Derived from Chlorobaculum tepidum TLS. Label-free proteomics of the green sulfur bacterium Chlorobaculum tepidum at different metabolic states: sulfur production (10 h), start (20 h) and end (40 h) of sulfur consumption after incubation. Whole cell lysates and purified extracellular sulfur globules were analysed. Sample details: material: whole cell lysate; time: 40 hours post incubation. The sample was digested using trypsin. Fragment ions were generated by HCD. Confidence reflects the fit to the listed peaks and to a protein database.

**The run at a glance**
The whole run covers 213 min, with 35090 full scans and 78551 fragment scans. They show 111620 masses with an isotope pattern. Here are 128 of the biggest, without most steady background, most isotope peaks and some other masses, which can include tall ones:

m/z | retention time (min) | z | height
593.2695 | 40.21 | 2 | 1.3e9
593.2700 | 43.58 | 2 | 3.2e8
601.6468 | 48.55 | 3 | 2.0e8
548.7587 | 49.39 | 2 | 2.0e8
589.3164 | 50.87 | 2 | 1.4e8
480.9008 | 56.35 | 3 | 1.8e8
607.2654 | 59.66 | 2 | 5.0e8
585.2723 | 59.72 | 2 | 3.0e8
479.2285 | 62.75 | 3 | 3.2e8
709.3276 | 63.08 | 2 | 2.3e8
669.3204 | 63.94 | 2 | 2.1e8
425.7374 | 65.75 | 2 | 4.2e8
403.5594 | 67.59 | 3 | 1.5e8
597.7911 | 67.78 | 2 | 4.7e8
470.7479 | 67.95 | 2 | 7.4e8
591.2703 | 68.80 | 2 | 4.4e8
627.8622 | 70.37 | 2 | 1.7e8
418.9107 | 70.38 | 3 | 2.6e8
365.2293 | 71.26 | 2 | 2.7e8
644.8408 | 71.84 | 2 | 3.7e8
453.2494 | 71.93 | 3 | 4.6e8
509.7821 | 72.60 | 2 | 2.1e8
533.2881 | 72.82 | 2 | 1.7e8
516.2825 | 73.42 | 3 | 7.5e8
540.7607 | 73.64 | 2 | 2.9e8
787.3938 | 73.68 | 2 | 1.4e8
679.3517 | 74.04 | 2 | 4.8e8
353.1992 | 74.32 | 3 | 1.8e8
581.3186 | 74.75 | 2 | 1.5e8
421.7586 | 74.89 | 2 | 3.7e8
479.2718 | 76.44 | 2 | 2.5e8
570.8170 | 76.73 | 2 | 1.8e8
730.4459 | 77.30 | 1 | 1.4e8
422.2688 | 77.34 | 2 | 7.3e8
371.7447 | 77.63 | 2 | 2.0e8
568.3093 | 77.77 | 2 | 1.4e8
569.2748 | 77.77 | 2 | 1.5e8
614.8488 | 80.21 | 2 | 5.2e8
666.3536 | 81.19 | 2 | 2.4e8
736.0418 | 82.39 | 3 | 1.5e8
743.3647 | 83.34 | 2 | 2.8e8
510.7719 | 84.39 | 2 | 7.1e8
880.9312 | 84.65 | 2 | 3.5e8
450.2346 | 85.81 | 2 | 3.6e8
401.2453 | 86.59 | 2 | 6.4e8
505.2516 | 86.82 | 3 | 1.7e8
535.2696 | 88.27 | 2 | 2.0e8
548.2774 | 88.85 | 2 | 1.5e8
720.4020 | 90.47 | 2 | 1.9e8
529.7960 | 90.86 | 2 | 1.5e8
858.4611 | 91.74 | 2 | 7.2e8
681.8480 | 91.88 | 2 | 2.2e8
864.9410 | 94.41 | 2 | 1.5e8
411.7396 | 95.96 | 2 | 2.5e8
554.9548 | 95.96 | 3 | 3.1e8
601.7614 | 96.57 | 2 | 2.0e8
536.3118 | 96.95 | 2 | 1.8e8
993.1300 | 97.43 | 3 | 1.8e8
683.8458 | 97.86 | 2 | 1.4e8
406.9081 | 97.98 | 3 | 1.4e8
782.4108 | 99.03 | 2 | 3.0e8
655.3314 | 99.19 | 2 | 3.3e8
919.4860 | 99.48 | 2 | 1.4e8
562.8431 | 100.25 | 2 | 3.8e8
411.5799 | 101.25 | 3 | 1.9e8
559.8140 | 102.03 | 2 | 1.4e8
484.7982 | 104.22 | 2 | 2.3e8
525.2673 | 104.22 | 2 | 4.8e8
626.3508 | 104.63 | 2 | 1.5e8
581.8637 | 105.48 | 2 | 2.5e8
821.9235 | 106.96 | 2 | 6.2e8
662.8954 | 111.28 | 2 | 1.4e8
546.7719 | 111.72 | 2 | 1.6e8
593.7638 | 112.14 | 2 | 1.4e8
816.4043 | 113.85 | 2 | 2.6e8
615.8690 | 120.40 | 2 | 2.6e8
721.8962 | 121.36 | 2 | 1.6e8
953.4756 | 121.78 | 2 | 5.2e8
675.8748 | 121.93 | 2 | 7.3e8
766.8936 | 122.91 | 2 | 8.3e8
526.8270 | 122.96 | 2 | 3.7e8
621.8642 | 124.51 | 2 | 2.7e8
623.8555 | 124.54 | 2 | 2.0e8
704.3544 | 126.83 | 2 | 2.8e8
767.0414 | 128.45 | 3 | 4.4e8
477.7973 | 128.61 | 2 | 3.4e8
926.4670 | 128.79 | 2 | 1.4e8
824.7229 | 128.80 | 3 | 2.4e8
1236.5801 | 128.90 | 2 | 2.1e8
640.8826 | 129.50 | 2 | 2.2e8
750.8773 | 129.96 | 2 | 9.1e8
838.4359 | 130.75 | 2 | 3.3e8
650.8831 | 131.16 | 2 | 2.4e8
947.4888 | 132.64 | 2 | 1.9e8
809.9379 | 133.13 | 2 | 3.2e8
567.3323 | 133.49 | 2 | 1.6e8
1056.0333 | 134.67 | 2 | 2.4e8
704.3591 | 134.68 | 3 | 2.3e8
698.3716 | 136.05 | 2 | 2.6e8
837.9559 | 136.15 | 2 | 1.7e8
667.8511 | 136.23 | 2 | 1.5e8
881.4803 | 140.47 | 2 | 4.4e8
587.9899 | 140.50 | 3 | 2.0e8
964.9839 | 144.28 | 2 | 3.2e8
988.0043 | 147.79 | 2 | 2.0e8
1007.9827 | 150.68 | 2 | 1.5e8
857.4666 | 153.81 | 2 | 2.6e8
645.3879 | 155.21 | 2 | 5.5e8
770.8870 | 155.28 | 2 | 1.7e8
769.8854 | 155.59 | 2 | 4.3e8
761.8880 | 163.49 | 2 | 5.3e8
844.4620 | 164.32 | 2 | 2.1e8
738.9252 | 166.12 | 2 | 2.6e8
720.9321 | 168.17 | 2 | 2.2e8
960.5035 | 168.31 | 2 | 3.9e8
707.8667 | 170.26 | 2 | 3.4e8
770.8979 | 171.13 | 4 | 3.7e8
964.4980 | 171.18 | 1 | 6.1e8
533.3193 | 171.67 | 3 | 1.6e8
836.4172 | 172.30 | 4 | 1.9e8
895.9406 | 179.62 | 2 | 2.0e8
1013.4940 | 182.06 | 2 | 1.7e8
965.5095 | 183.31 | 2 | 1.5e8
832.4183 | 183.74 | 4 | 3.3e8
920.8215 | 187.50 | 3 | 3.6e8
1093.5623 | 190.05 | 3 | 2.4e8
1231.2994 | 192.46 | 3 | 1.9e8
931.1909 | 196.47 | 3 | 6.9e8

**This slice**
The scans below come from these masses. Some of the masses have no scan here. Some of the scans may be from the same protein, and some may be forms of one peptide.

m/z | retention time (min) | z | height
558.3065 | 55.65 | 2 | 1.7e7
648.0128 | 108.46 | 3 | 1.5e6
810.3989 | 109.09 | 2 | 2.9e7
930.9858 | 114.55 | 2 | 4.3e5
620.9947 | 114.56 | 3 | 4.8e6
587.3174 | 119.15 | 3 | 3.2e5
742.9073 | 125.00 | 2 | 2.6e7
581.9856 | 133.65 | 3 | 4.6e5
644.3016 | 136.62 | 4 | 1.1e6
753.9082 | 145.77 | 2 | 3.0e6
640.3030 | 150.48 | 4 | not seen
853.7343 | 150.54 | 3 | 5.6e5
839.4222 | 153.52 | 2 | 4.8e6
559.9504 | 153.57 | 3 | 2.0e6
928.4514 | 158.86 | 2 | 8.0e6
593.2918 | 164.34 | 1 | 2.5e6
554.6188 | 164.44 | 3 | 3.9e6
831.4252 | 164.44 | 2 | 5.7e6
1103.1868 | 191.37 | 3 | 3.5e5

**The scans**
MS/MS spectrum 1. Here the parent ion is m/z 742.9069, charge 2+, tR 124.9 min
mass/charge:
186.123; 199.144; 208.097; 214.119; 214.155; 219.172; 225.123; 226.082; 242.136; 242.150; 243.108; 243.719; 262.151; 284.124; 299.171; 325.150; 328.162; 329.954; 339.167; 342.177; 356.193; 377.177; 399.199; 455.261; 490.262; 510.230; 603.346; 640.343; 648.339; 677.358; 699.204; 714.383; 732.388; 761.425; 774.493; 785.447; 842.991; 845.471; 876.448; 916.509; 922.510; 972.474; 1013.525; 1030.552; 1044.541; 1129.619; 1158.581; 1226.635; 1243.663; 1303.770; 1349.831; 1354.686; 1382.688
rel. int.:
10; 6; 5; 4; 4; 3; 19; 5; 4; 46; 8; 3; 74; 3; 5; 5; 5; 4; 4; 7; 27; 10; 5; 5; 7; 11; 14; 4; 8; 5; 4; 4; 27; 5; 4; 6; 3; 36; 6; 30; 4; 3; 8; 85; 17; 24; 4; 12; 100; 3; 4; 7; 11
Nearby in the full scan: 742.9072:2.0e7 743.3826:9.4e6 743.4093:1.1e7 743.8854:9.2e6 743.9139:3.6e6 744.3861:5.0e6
Interpreted peaks: 262.151 is y2 +SR | 377.177 is y3 +D | 490.262 is y4 +L | 603.346 is y5 +I | 732.388 is y6 +E | 845.471 is y7 +I | 916.509 is y8 +A | 1030.552 is y9 +N | 1129.619 is y10 +V | 1243.663 is y11 +N | 242.150 is b2 +IQ | 356.193 is b3 +N | 455.261 is b4 +V | 640.343 is b6 +NA | 714.383 is y6-H2O | 1013.525 is y9-NH3 | 1226.635 is y11-NH3 | 1354.686 is y12-NH3 | 677.358 is y12-H2O 2+ | 225.123 is b2-NH3 | 339.167 is b3-NH3 | 214.155 is a2 | 186.123 is internal-NV-CO | 214.119 is internal-NV | 243.108 is internal-QN | 299.171 is internal-NAI | 328.162 is internal-NVN | 342.177 is internal-QNV | 399.199 is internal-NVNA
Top hit: IQNVNAIEILDSR, probability 0.99
Probable co-eluting peptide: VVENPADIGEAMLK [z=2] - 199.144 is b2 | 648.339 is y6 | 761.425 is y7 | 876.448 is y8 | 1044.541 is y10 | 1158.581 is y11

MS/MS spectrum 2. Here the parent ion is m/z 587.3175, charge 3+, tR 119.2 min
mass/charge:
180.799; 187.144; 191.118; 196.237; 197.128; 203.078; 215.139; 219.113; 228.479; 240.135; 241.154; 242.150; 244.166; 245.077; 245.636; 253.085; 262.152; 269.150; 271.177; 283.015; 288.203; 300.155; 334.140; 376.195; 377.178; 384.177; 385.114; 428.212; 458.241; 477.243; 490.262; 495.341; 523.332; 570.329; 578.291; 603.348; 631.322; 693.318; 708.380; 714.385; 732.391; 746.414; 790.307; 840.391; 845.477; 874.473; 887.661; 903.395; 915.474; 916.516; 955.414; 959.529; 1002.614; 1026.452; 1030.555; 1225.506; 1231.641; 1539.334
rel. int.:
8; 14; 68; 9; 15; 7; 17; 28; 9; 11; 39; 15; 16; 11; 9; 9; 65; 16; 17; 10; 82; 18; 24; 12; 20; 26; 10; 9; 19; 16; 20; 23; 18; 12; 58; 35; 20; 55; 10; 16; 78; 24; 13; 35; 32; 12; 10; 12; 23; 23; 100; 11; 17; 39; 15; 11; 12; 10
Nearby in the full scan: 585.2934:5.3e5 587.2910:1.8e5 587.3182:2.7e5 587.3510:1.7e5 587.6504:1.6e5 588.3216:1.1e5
Relative to scan 1, the neutral mass is about 275.13 Da heavier. The peaks in common include that scan's y2, y3, y4, y5, y6, y7, y8 and y9. Moved by the same mass: scan 1's b3 to 631.322 (b5 here), b6 to 915.474 (b8 here).
Interpreted peaks: 262.152 is y2 +SR | 377.178 is y3 +D | 490.262 is y4 +L | 245.636 is y4 2+ | 603.348 is y5 +I | 732.391 is y6 +E | 845.477 is y7 +I | 916.516 is y8 +A | 1030.555 is y9 +N | 631.322 is b5 | 915.474 is b8 +VNA | 458.241 is b8 2+ | 714.385 is y6-H2O | 428.212 is internal-NAIE
Top hit: M[+15.9949]KIQNVNAIEILDSR, probability 0.99

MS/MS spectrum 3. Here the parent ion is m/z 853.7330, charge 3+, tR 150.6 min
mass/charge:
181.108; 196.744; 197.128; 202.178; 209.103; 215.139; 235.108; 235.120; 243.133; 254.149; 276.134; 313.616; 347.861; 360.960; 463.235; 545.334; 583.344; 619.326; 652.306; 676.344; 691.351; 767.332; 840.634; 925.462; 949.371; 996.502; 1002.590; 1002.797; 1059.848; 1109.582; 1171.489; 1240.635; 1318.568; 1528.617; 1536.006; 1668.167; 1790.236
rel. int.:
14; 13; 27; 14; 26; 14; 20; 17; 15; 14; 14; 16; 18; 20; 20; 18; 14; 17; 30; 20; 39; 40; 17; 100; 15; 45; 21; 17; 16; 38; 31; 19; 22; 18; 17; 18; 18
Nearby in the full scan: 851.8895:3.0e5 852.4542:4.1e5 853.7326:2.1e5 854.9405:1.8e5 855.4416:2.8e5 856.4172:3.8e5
Interpreted peaks: 691.351 is y6 | 925.462 is y8 +PH | 463.235 is y8 2+ | 996.502 is y9 +A | 1109.582 is y10 +I | 1240.635 is y11 +M | 209.103 is b2 +HA | 652.306 is b6 | 767.332 is b7 +D | 1318.568 is b11 | 181.108 is a2 | 197.128 is internal-TI-H2O | 215.139 is internal-TI | 235.108 is internal-SF | 235.120 is internal-PH | 276.134 is internal-FQ
Top hit: HADNTIDFQEFMIAPHNAPSFR selected as M+1, probability 0.90

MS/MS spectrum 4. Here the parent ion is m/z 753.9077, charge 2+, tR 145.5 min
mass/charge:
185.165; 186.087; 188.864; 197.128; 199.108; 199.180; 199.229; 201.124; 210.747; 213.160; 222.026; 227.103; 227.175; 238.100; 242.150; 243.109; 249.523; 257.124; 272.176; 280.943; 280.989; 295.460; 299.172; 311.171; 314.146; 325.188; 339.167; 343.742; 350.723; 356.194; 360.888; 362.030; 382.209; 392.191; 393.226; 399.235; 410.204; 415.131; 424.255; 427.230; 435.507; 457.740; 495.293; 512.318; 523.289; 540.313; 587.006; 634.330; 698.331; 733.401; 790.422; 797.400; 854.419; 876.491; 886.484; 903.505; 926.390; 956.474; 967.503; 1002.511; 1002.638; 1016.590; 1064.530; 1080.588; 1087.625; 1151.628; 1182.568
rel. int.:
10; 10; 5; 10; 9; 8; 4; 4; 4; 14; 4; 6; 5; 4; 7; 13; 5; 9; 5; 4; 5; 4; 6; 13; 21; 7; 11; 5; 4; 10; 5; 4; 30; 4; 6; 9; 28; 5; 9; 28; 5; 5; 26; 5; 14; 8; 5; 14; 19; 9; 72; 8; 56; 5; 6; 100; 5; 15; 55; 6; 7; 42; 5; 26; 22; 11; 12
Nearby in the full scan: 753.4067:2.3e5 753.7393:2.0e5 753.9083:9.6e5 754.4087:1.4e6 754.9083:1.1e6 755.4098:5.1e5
Interpreted peaks: 393.226 is y3 +FAR | 698.331 is y6 +SM[+15.9949]A | 797.400 is y7 +V | 854.419 is y8 +G | 967.503 is y9 +L | 1080.588 is y10 +I | 1151.628 is y11 +A | 242.150 is b3 +LGA | 356.194 is b4 +N | 427.230 is b5 +A | 540.313 is b6 +I | 634.330 is y6-CH4SO | 733.401 is y7-CH4SO | 790.422 is y8-CH4SO | 903.505 is y9-CH4SO | 1016.590 is y10-CH4SO | 1087.625 is y11-CH4SO | 339.167 is b4-NH3 | 410.204 is b5-NH3 | 523.289 is b6-NH3 | 399.235 is a5 | 512.318 is a6 | 243.109 is internal-GAN | 257.124 is internal-ANA | 299.172 is internal-NAI | 314.146 is internal-GANA
Top hit: LGANAILGVSM[+15.9949]AFAR, probability 0.99

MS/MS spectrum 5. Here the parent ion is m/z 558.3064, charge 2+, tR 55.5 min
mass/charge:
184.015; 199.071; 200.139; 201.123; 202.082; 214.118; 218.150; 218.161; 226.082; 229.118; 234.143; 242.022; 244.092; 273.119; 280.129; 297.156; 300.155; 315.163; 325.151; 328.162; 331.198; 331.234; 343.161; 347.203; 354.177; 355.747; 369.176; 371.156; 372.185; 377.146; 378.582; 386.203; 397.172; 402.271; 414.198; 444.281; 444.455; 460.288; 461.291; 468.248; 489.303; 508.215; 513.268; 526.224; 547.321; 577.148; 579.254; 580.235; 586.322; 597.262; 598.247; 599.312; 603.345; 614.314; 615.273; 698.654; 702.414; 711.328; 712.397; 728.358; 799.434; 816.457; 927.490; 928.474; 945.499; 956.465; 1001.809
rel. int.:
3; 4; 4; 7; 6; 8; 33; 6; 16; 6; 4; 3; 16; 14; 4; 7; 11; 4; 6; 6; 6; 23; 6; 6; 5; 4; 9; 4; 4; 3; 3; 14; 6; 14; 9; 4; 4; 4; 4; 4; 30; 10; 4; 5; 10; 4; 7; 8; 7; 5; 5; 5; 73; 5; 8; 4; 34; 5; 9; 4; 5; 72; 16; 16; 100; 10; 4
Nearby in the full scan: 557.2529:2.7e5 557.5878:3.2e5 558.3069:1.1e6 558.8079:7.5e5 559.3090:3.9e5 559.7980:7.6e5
Interpreted peaks: 218.150 is y2 +AK | 331.234 is y3 +I | 402.271 is y4 +A | 489.303 is y5 +S | 603.345 is y6 +N | 702.414 is y7 +V | 816.457 is y8 +N | 945.499 is y9 +E | 300.155 is b3 +AVE | 414.198 is b4 +N | 513.268 is b5 +V | 200.139 is y2-H2O | 201.123 is y2-NH3 | 586.322 is y6-NH3 | 799.434 is y8-NH3 | 927.490 is y9-H2O | 928.474 is y9-NH3 | 397.172 is b4-NH3 | 386.203 is a4 | 202.082 is internal-NS | 214.118 is internal-NV | 226.082 is internal-EN-H2O | 229.118 is internal-VE | 244.092 is internal-EN | 273.119 is internal-NSA | 325.151 is internal-VEN-H2O | 328.162 is internal-NVN | 343.161 is internal-VEN | 372.185 is internal-VNSA
Top hit: AVENVNSAIAK, probability 0.99

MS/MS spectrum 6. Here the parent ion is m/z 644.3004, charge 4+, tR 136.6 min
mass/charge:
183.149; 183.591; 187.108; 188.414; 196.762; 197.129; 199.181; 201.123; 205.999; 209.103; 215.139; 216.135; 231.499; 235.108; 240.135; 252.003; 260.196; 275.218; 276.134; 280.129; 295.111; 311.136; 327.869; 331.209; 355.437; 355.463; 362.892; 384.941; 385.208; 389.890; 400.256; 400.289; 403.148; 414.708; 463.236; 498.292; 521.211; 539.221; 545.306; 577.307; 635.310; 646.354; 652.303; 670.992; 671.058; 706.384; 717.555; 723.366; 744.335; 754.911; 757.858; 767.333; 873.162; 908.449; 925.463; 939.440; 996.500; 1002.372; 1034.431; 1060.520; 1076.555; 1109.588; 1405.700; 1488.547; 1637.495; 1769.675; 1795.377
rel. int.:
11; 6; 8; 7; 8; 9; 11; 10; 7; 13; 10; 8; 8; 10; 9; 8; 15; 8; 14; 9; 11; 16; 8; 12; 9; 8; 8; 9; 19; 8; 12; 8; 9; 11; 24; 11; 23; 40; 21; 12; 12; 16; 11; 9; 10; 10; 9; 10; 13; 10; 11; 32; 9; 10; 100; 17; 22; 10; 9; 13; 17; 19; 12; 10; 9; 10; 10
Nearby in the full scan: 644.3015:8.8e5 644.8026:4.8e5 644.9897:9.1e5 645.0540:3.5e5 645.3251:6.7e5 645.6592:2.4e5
Interpreted peaks: 577.307 is y5 | 414.708 is y7 2+ +HN | 925.463 is y8 +P | 463.236 is y8 2+ | 996.500 is y9 +A | 1109.588 is y10 +I | 209.103 is b2 +HA | 539.221 is b5 +DNT | 652.303 is b6 +I | 767.333 is b7 +D | 908.449 is y8-NH3 | 757.858 is y13-H2O 2+ | 521.211 is b5-H2O
Top hit: HADNTIDFQEFM[+15.9949]IAPHNAPSFR, probability 0.90

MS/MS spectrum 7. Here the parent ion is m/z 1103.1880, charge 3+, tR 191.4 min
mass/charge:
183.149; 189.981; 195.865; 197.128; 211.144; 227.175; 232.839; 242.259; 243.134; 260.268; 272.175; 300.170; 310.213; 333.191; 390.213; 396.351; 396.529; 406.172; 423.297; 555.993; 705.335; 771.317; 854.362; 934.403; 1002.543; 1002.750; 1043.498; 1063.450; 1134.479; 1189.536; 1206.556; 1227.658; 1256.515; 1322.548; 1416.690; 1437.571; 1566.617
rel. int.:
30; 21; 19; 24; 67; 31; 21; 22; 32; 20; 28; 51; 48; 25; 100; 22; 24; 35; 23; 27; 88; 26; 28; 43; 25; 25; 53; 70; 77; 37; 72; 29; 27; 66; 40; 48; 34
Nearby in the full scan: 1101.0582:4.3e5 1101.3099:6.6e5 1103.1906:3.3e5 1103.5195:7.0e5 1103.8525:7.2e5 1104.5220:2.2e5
Interpreted peaks: 333.191 is y2 +WK | 390.213 is y3 +G | 705.335 is y5 +WE | 934.403 is y7 +ND | 1063.450 is y8 +E | 1134.479 is y9 +A | 1322.548 is y11 +GM | 1437.571 is y12 +D | 1566.617 is y13 +E | 300.170 is b2 +LW | 1043.498 is b8 | 1206.556 is b9 +Y | 1416.690 is b11 +PI | 1189.536 is b9-NH3 | 272.175 is a2 | 183.149 is internal-PI-CO | 211.144 is internal-PI | 227.175 is internal-LL | 243.134 is internal-LE | 310.213 is internal-PIV | 406.172 is internal-NQY | 423.297 is internal-PIVL
Top hit: LWESWVNQYPIVLLEDGMAENDWEGWK, probability 0.99

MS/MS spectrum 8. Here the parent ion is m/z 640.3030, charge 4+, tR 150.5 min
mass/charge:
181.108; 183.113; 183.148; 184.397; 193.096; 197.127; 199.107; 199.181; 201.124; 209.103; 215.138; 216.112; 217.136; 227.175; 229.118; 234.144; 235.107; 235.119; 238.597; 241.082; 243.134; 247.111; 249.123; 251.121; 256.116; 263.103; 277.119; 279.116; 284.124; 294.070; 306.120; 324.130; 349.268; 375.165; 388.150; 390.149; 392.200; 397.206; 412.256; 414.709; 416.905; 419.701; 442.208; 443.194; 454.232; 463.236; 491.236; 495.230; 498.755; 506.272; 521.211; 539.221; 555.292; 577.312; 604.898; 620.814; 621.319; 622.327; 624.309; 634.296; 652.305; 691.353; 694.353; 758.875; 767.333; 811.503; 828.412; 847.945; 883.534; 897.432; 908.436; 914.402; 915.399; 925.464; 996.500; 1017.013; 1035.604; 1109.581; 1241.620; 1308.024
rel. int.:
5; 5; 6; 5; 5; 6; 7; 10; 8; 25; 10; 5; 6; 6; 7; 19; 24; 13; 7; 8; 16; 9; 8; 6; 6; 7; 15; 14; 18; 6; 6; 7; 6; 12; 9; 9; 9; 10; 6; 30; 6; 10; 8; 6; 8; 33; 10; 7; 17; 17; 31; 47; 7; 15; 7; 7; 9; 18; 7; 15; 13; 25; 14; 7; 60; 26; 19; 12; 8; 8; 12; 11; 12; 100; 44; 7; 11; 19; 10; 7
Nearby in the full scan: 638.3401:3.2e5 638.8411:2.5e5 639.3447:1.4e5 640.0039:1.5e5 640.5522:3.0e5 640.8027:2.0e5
Relative to scan 6, the neutral mass is about 15.99 Da lighter. The peaks in common include scan 6's b6, b7, y5, y7 2+, y8, y8 2+, y9 and y10.
Interpreted peaks: 506.272 is y4 | 577.312 is y5 +A | 691.353 is y6 +N | 828.412 is y7 +H | 414.709 is y7 2+ | 925.464 is y8 +P | 463.236 is y8 2+ | 996.500 is y9 +A | 498.755 is y9 2+ | 1109.581 is y10 +I | 555.292 is y10 2+ | 620.814 is y11 2+ +M | 694.353 is y12 2+ +F | 758.875 is y13 2+ +E | 209.103 is b2 +HA | 324.130 is b3 +D | 539.221 is b5 +NT | 652.305 is b6 +I | 767.333 is b7 +D | 914.402 is b8 +F | 908.436 is y8-NH3 | 454.232 is y8-H2O 2+ | 306.120 is b3-H2O | 521.211 is b5-H2O | 634.296 is b6-H2O | 375.165 is b7-H2O 2+ | 181.108 is a2 | 624.309 is a6 | 197.127 is internal-TI-H2O | 201.124 is internal-ID-CO | 215.138 is internal-TI | 229.118 is internal-ID | 235.107 is internal-SF | 235.119 is internal-PH | 249.123 is internal-EF-CO | 251.121 is internal-FM-CO | 263.103 is internal-DF | 277.119 is internal-EF | 279.116 is internal-FM | 392.200 is internal-FMI | 621.319 is y11 2+ 13C | 915.399 is b8 13C
Top hit: HADNTIDFQEFMIAPHNAPSFR, probability 0.99

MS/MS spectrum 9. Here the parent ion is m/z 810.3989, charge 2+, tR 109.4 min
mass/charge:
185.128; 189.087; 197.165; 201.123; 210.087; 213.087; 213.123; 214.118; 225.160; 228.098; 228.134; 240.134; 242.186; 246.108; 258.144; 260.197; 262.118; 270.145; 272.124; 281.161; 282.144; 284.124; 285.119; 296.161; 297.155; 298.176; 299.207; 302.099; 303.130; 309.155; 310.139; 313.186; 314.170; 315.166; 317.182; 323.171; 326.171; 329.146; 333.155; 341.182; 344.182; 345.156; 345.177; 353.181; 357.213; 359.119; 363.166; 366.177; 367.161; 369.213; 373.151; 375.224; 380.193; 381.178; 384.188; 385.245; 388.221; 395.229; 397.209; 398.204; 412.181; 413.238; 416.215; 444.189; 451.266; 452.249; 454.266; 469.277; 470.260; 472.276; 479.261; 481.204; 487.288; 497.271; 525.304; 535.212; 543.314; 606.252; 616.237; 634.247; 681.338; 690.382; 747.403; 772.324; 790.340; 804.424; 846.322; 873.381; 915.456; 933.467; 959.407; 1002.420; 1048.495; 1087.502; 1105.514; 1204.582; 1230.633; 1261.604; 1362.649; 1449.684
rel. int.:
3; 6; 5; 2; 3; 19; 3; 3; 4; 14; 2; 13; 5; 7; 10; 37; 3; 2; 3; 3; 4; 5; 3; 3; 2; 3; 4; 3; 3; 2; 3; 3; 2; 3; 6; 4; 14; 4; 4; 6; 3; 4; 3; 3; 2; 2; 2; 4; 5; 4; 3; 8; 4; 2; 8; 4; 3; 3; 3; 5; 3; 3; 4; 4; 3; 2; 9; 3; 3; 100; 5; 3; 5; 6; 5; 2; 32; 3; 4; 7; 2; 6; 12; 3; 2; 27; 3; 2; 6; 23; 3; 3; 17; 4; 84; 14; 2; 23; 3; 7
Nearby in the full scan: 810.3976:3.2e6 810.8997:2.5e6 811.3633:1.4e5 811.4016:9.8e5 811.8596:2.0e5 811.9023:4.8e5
Interpreted peaks: 260.197 is y2 +LK | 375.224 is y3 +D | 472.276 is y4 +P | 543.314 is y5 +A | 690.382 is y6 +F | 747.403 is y7 +G | 804.424 is y8 +G | 933.467 is y9 +E | 1048.495 is y10 +D | 1105.514 is y11 +G | 1204.582 is y12 +V | 1261.604 is y13 +G | 1362.649 is y14 +T | 1449.684 is y15 +S | 258.144 is b3 +GLS | 416.215 is b5 +TG | 242.186 is y2-H2O | 357.213 is y3-H2O | 454.266 is y4-H2O | 525.304 is y5-H2O | 915.456 is y9-H2O | 1087.502 is y11-H2O | 240.134 is b3-H2O | 341.182 is b4-H2O | 398.204 is b5-H2O | 497.271 is b6-H2O | 388.221 is a5 | 189.087 is internal-ST | 201.123 is internal-LS | 213.087 is internal-PD | 214.118 is internal-GVG | 228.098 is internal-STG-H2O | 246.108 is internal-STG | 262.118 is internal-GGF | 272.124 is internal-VGD | 284.124 is internal-APD | 302.099 is internal-GDE | 315.166 is internal-TGVG | 326.171 is internal-PDL | 329.146 is internal-GVGD | 333.155 is internal-GGFA | 345.177 is internal-STGV | 359.119 is internal-GDEG | 397.209 is internal-APDL
Top hit: GLSTGVGDEGGFAPDLK, probability 0.99

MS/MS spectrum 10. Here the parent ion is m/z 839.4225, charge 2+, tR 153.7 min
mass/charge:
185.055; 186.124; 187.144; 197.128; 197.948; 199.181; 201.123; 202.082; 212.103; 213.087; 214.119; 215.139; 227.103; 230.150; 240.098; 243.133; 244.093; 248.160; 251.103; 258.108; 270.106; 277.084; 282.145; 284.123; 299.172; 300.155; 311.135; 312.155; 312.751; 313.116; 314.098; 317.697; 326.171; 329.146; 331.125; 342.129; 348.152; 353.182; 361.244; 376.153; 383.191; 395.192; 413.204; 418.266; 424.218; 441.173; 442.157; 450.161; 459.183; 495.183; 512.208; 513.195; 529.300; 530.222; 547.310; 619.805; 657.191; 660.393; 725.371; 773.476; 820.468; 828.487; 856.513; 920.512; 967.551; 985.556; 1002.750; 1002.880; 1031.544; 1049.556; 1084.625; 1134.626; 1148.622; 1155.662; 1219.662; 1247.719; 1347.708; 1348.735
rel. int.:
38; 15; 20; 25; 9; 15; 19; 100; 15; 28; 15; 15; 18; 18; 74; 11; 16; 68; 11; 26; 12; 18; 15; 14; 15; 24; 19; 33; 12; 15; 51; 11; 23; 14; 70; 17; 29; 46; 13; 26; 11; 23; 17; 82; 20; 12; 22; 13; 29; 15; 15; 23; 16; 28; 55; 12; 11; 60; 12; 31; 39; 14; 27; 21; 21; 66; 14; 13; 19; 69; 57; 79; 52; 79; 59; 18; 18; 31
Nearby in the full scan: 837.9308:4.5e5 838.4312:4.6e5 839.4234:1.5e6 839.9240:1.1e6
Interpreted peaks: 248.160 is y2 +TK | 361.244 is y3 +I | 418.266 is y4 +G | 547.310 is y5 +E | 660.393 is y6 +L | 773.476 is y7 +I | 920.512 is y8 +M[+15.9949] | 1049.556 is y9 +E | 1148.622 is y10 +V | 1219.662 is y11 +A | 1347.708 is y12 +Q | 202.082 is b2 +SN | 331.125 is b3 +E | 459.183 is b4 +Q | 530.222 is b5 +A | 230.150 is y2-H2O | 529.300 is y5-H2O | 856.513 is y8-CH4SO | 985.556 is y9-CH4SO | 1031.544 is y9-H2O | 1084.625 is y10-CH4SO | 1155.662 is y11-CH4SO | 185.055 is b2-NH3 | 313.116 is b3-H2O | 314.098 is b3-NH3 | 441.173 is b4-H2O | 442.157 is b4-NH3 | 512.208 is b5-H2O | 513.195 is b5-NH3 | 187.144 is internal-IT-CO | 197.128 is internal-IT-H2O | 215.139 is internal-IT | 240.098 is internal-EQ-H2O | 243.133 is internal-LE | 244.093 is internal-NE | 258.108 is internal-EQ | 277.084 is internal-EM[+15.9949] | 282.145 is internal-AVE-H2O | 299.172 is internal-QAV | 300.155 is internal-AVE | 311.135 is internal-EQA-H2O | 329.146 is internal-EQA | 376.153 is internal-VEM[+15.9949]
Top hit: SNEQAVEM[+15.9949]ILEGITK, probability 0.99

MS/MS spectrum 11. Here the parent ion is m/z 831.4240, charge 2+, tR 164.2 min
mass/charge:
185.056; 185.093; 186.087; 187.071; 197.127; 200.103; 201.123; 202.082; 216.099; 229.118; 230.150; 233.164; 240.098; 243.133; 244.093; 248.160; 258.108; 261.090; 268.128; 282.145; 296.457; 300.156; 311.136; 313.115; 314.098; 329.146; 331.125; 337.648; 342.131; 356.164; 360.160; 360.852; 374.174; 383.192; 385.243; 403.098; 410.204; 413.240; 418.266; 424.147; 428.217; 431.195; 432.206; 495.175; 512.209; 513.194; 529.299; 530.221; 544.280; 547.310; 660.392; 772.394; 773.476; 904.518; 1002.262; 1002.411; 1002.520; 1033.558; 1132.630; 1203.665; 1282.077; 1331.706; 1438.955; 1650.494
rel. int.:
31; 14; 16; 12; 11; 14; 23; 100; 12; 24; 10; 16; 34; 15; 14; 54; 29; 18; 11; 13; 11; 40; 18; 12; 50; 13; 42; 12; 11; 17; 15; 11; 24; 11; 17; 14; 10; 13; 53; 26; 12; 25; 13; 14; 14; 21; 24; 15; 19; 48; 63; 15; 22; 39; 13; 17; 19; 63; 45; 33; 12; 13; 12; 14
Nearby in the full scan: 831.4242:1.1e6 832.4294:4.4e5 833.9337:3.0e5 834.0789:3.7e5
Against scan 10, this peptide measures about 16.00 Da lighter. The peaks in common include scan 10's b2, b3, b5, y2, y4, y5, y6 and y7. Moved by the same mass: that scan's y8 to 904.518, y9 to 1033.558, y10 to 1132.630, y11 to 1203.665.
Interpreted peaks: 248.160 is y2 +TK | 418.266 is y4 +GI | 547.310 is y5 +E | 660.392 is y6 +L | 773.476 is y7 +I | 904.518 is y8 +M | 1033.558 is y9 +E | 1132.630 is y10 +V | 1203.665 is y11 +A | 202.082 is b2 +SN | 331.125 is b3 +E | 530.221 is b5 +QA | 230.150 is y2-H2O | 529.299 is y5-H2O | 185.056 is b2-NH3 | 313.115 is b3-H2O | 314.098 is b3-NH3 | 512.209 is b5-H2O | 513.194 is b5-NH3 | 187.071 is internal-EG | 200.103 is internal-QA | 201.123 is internal-VE-CO | 216.099 is internal-NE-CO | 229.118 is internal-VE | 240.098 is internal-EQ-H2O | 243.133 is internal-LE | 244.093 is internal-NE | 258.108 is internal-EQ | 261.090 is internal-EM | 282.145 is internal-AVE-H2O | 300.156 is internal-AVE | 311.136 is internal-EQA-H2O | 329.146 is internal-EQA | 356.164 is internal-EMI-H2O | 360.160 is internal-VEM | 374.174 is internal-EMI | 413.240 is internal-ILEG | 428.217 is internal-EQAV | 431.195 is internal-AVEM
Top hit: SNEQAVEMILEGITK, probability 0.99

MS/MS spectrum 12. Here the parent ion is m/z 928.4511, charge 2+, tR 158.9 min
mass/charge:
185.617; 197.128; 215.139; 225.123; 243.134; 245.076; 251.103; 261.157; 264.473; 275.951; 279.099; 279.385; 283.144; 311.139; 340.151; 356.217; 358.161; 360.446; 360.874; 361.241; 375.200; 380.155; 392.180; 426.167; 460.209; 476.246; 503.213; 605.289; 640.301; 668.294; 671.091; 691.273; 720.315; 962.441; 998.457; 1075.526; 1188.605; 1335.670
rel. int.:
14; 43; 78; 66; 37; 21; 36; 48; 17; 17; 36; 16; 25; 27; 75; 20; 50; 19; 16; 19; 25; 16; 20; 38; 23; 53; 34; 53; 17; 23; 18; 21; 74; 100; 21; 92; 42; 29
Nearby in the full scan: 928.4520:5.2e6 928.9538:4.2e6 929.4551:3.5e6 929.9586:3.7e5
Interpreted peaks: 261.157 is y2 +NK | 375.200 is y3 +N | 476.246 is y4 +T | 605.289 is y5 +E | 720.315 is y6 +D | 962.441 is y8 +EL | 1075.526 is y9 +I | 1188.605 is y10 +L | 1335.670 is y11 +F | 243.134 is b2 +EL | 358.161 is b3 +D | 668.294 is b5 +YF | 225.123 is b2-H2O | 340.151 is b3-H2O | 503.213 is b4-H2O | 215.139 is a2 | 640.301 is a5 | 245.076 is internal-DE | 251.103 is internal-DY-CO | 279.099 is internal-DY | 283.144 is internal-YF-CO | 311.139 is internal-YF | 356.217 is internal-LIE | 392.180 is internal-LDY | 426.167 is internal-DYF
Top hit: ELDYFLIELDETNNK, probability 0.99

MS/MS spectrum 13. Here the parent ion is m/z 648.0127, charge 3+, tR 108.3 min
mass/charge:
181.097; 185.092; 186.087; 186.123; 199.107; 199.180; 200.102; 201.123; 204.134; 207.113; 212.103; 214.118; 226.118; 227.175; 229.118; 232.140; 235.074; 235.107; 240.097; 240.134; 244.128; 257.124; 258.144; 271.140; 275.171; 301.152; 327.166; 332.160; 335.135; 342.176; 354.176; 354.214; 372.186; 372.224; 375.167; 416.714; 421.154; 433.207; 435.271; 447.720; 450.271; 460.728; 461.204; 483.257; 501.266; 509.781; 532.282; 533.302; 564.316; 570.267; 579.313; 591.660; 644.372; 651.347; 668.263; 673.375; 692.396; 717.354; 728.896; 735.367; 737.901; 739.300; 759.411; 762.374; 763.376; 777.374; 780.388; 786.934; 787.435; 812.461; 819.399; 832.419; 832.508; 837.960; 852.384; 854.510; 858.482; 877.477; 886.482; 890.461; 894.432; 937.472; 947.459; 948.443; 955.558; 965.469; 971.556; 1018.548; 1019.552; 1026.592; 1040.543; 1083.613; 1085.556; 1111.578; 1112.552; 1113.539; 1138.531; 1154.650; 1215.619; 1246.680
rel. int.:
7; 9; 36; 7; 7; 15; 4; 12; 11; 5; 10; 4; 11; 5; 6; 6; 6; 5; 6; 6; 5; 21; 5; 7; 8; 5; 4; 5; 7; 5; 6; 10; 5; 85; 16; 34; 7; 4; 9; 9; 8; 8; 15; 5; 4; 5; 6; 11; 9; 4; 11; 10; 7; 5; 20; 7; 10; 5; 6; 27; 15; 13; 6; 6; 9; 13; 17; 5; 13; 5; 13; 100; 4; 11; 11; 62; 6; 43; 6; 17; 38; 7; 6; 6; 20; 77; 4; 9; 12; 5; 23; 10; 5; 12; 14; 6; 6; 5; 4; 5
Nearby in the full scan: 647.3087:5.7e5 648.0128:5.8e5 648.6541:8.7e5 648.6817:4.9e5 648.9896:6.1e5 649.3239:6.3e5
Interpreted peaks: 533.302 is y5 | 777.374 is y7 +ED | 890.461 is y8 +L | 1018.548 is y9 +K | 509.781 is y9 2+ | 786.934 is y14 2+ | 501.266 is y9-NH3 2+ | 728.896 is y13-NH3 2+ | 877.477 is y16-NH3 2+ | 1019.552 is y9 13C
Top hit: GNPTVEVNLKLEDGTISR, probability 0.90
Probable co-eluting peptide: LIAHESENAFPSFEPAGK [z=3] - 204.134 is y2 | 227.175 is b2 | 275.171 is y3 | 372.224 is y4 | 435.271 is b4 | 564.316 is b5 | 651.347 is b6 | 735.367 is y7 | 780.388 is b7 | 832.419 is y8 | 894.432 is b8 | 965.469 is b9

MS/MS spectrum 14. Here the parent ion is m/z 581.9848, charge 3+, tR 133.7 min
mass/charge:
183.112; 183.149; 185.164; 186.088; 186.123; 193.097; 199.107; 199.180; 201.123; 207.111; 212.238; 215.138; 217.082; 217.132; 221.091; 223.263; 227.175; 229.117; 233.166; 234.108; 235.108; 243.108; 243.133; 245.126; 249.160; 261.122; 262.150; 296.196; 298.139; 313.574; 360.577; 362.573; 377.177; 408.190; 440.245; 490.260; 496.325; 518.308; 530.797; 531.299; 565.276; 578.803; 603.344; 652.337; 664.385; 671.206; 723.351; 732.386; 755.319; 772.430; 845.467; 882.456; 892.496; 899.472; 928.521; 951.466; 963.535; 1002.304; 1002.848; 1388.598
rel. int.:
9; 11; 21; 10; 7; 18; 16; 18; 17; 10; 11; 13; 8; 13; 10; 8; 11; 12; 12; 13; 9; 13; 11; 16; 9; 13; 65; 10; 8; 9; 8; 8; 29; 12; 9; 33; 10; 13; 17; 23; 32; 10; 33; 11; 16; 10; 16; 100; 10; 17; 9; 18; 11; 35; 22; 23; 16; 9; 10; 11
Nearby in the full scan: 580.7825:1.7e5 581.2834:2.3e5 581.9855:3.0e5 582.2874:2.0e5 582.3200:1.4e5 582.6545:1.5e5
Compared with scan 2, the neutral mass is about 16.00 Da lighter. The peaks in common include scan 2's y2, y3, y4, y5, y6 and y7. Moved by the same mass: scan 2's b8 to 899.472.
Interpreted peaks: 262.150 is y2 +SR | 377.177 is y3 +D | 490.260 is y4 +L | 603.344 is y5 +I | 732.386 is y6 +E | 845.467 is y7 +I | 899.472 is b8 | 245.126 is y2-NH3
Top hit: MKIQNVNAIEILDSR, probability 0.90

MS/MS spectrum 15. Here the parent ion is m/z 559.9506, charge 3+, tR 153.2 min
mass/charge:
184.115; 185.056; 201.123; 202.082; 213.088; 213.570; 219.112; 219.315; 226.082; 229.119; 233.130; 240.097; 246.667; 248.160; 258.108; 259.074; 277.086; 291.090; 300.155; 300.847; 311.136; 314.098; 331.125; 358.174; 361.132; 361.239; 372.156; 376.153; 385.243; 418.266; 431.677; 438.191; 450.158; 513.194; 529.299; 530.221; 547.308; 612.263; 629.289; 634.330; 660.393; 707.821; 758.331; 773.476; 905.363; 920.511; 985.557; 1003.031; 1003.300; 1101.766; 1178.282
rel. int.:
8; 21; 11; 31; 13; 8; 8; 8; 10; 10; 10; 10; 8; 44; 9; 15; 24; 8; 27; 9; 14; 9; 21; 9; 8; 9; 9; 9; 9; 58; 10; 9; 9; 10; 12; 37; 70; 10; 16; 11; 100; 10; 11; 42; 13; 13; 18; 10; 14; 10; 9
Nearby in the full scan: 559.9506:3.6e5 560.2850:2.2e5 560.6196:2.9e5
Same neutral mass as scan 10, at another charge. Shared peaks include scan 10's b3, b5, y2, y4, y5, y6, y7 and y8.
Interpreted peaks: 248.160 is y2 +TK | 418.266 is y4 +GI | 547.308 is y5 +E | 660.393 is y6 +L | 773.476 is y7 +I | 920.511 is y8 +M[+15.9949] | 202.082 is b2 +SN | 331.125 is b3 +E | 530.221 is b5 +QA | 629.289 is b6 +V | 758.331 is b7 +E | 905.363 is b8 +M[+15.9949] | 201.123 is y4-NH3 2+ | 529.299 is y5-H2O | 985.557 is y9-CH4SO | 185.056 is b2-NH3 | 314.098 is b3-NH3 | 513.194 is b5-NH3 | 612.263 is b6-NH3 | 229.119 is internal-VE | 240.097 is internal-EQ-H2O | 258.108 is internal-EQ | 259.074 is internal-EM[+15.9949]-H2O | 277.086 is internal-EM[+15.9949] | 300.155 is internal-AVE | 376.153 is internal-VEM[+15.9949]
Top hit: SNEQAVEM[+15.9949]ILEGITK, probability 0.99

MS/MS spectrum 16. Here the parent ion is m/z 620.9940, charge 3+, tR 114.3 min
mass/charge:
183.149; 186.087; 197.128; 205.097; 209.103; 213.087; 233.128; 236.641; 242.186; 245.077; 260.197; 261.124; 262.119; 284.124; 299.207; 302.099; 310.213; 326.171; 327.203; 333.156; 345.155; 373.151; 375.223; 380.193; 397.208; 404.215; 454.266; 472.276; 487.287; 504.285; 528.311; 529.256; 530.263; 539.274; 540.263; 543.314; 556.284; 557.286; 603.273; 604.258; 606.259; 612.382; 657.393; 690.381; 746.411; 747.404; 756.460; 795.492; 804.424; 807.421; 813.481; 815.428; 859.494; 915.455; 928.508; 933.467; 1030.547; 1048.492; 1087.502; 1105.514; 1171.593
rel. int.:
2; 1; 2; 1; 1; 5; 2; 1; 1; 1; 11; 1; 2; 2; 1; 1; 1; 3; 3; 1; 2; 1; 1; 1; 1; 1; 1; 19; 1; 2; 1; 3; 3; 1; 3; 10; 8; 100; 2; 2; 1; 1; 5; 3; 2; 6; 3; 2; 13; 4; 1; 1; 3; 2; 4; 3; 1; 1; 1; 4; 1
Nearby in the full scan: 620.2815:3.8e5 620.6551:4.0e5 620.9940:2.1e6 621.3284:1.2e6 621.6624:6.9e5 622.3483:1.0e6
Compared with scan 9, this peptide measures about 241.18 Da heavier. Shared peaks include scan 9's y4, y5, y6, y7, y8, y9, y10 and y11. Shifted by that mass: that scan's b5 to 657.393 (b7 here).
Interpreted peaks: 260.197 is y2 +LK | 375.223 is y3 +D | 472.276 is y4 +P | 236.641 is y4 2+ | 543.314 is y5 +A | 690.381 is y6 +F | 747.404 is y7 +G | 804.424 is y8 +G | 933.467 is y9 +E | 1048.492 is y10 +D | 1105.514 is y11 +G | 242.186 is b2 +LK | 299.207 is b3 +G | 657.393 is b7 | 756.460 is b8 +V | 813.481 is b9 +G | 928.508 is b10 +D | 1171.593 is b13 +EGG | 454.266 is y4-H2O | 915.455 is y9-H2O | 1087.502 is y11-H2O | 262.119 is internal-GGF | 284.124 is internal-APD | 302.099 is internal-GDE | 326.171 is internal-PDL | 333.156 is internal-GGFA | 397.208 is internal-APDL
Top hit: LKGLSTGVGDEGGFAPDLK, probability 0.99

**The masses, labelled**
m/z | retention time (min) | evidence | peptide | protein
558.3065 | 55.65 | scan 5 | AVENVNSAIAK | eno1
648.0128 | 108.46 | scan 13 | GNPTVEVNLKLEDGTISR | eno1
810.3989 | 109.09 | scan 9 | GLSTGVGDEGGFAPDLK | eno1
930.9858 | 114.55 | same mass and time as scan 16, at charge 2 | LKGLSTGVGDEGGFAPDLK | eno1
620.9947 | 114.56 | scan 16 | LKGLSTGVGDEGGFAPDLK | eno1
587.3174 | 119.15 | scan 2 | M[+15.9949]KIQNVNAIEILDSR | eno1
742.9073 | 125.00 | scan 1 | IQNVNAIEILDSR | eno1
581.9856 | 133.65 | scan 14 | MKIQNVNAIEILDSR | eno1
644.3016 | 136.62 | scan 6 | HADNTIDFQEFM[+15.9949]IAPHNAPSFR | eno1
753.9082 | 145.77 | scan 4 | LGANAILGVSM[+15.9949]AFAR | eno1
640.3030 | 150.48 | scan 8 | HADNTIDFQEFMIAPHNAPSFR | eno1
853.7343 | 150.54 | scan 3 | HADNTIDFQEFMIAPHNAPSFR selected as M+1 | eno1
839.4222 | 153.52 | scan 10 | SNEQAVEM[+15.9949]ILEGITK | eno1
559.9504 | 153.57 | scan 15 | SNEQAVEM[+15.9949]ILEGITK | eno1
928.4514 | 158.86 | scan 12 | ELDYFLIELDETNNK | eno1
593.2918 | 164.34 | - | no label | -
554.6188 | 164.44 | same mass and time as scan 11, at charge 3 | SNEQAVEMILEGITK | eno1
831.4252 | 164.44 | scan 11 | SNEQAVEMILEGITK | eno1
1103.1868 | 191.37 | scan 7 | LWESWVNQYPIVLLEDGMAENDWEGWK | eno1

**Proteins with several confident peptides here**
- Scans 1, 2, 3, 4, 5, 6, 7, 8, 9, 10, 11, 12, 13, 14, 15 and 16: 11 peptides of Enolase 1 (eno1, Q8KB35). These scans cover residues 1-33, 66-76, 88-102, 105-119, 154-175, 194-227 and 271-297 of its 427 residues.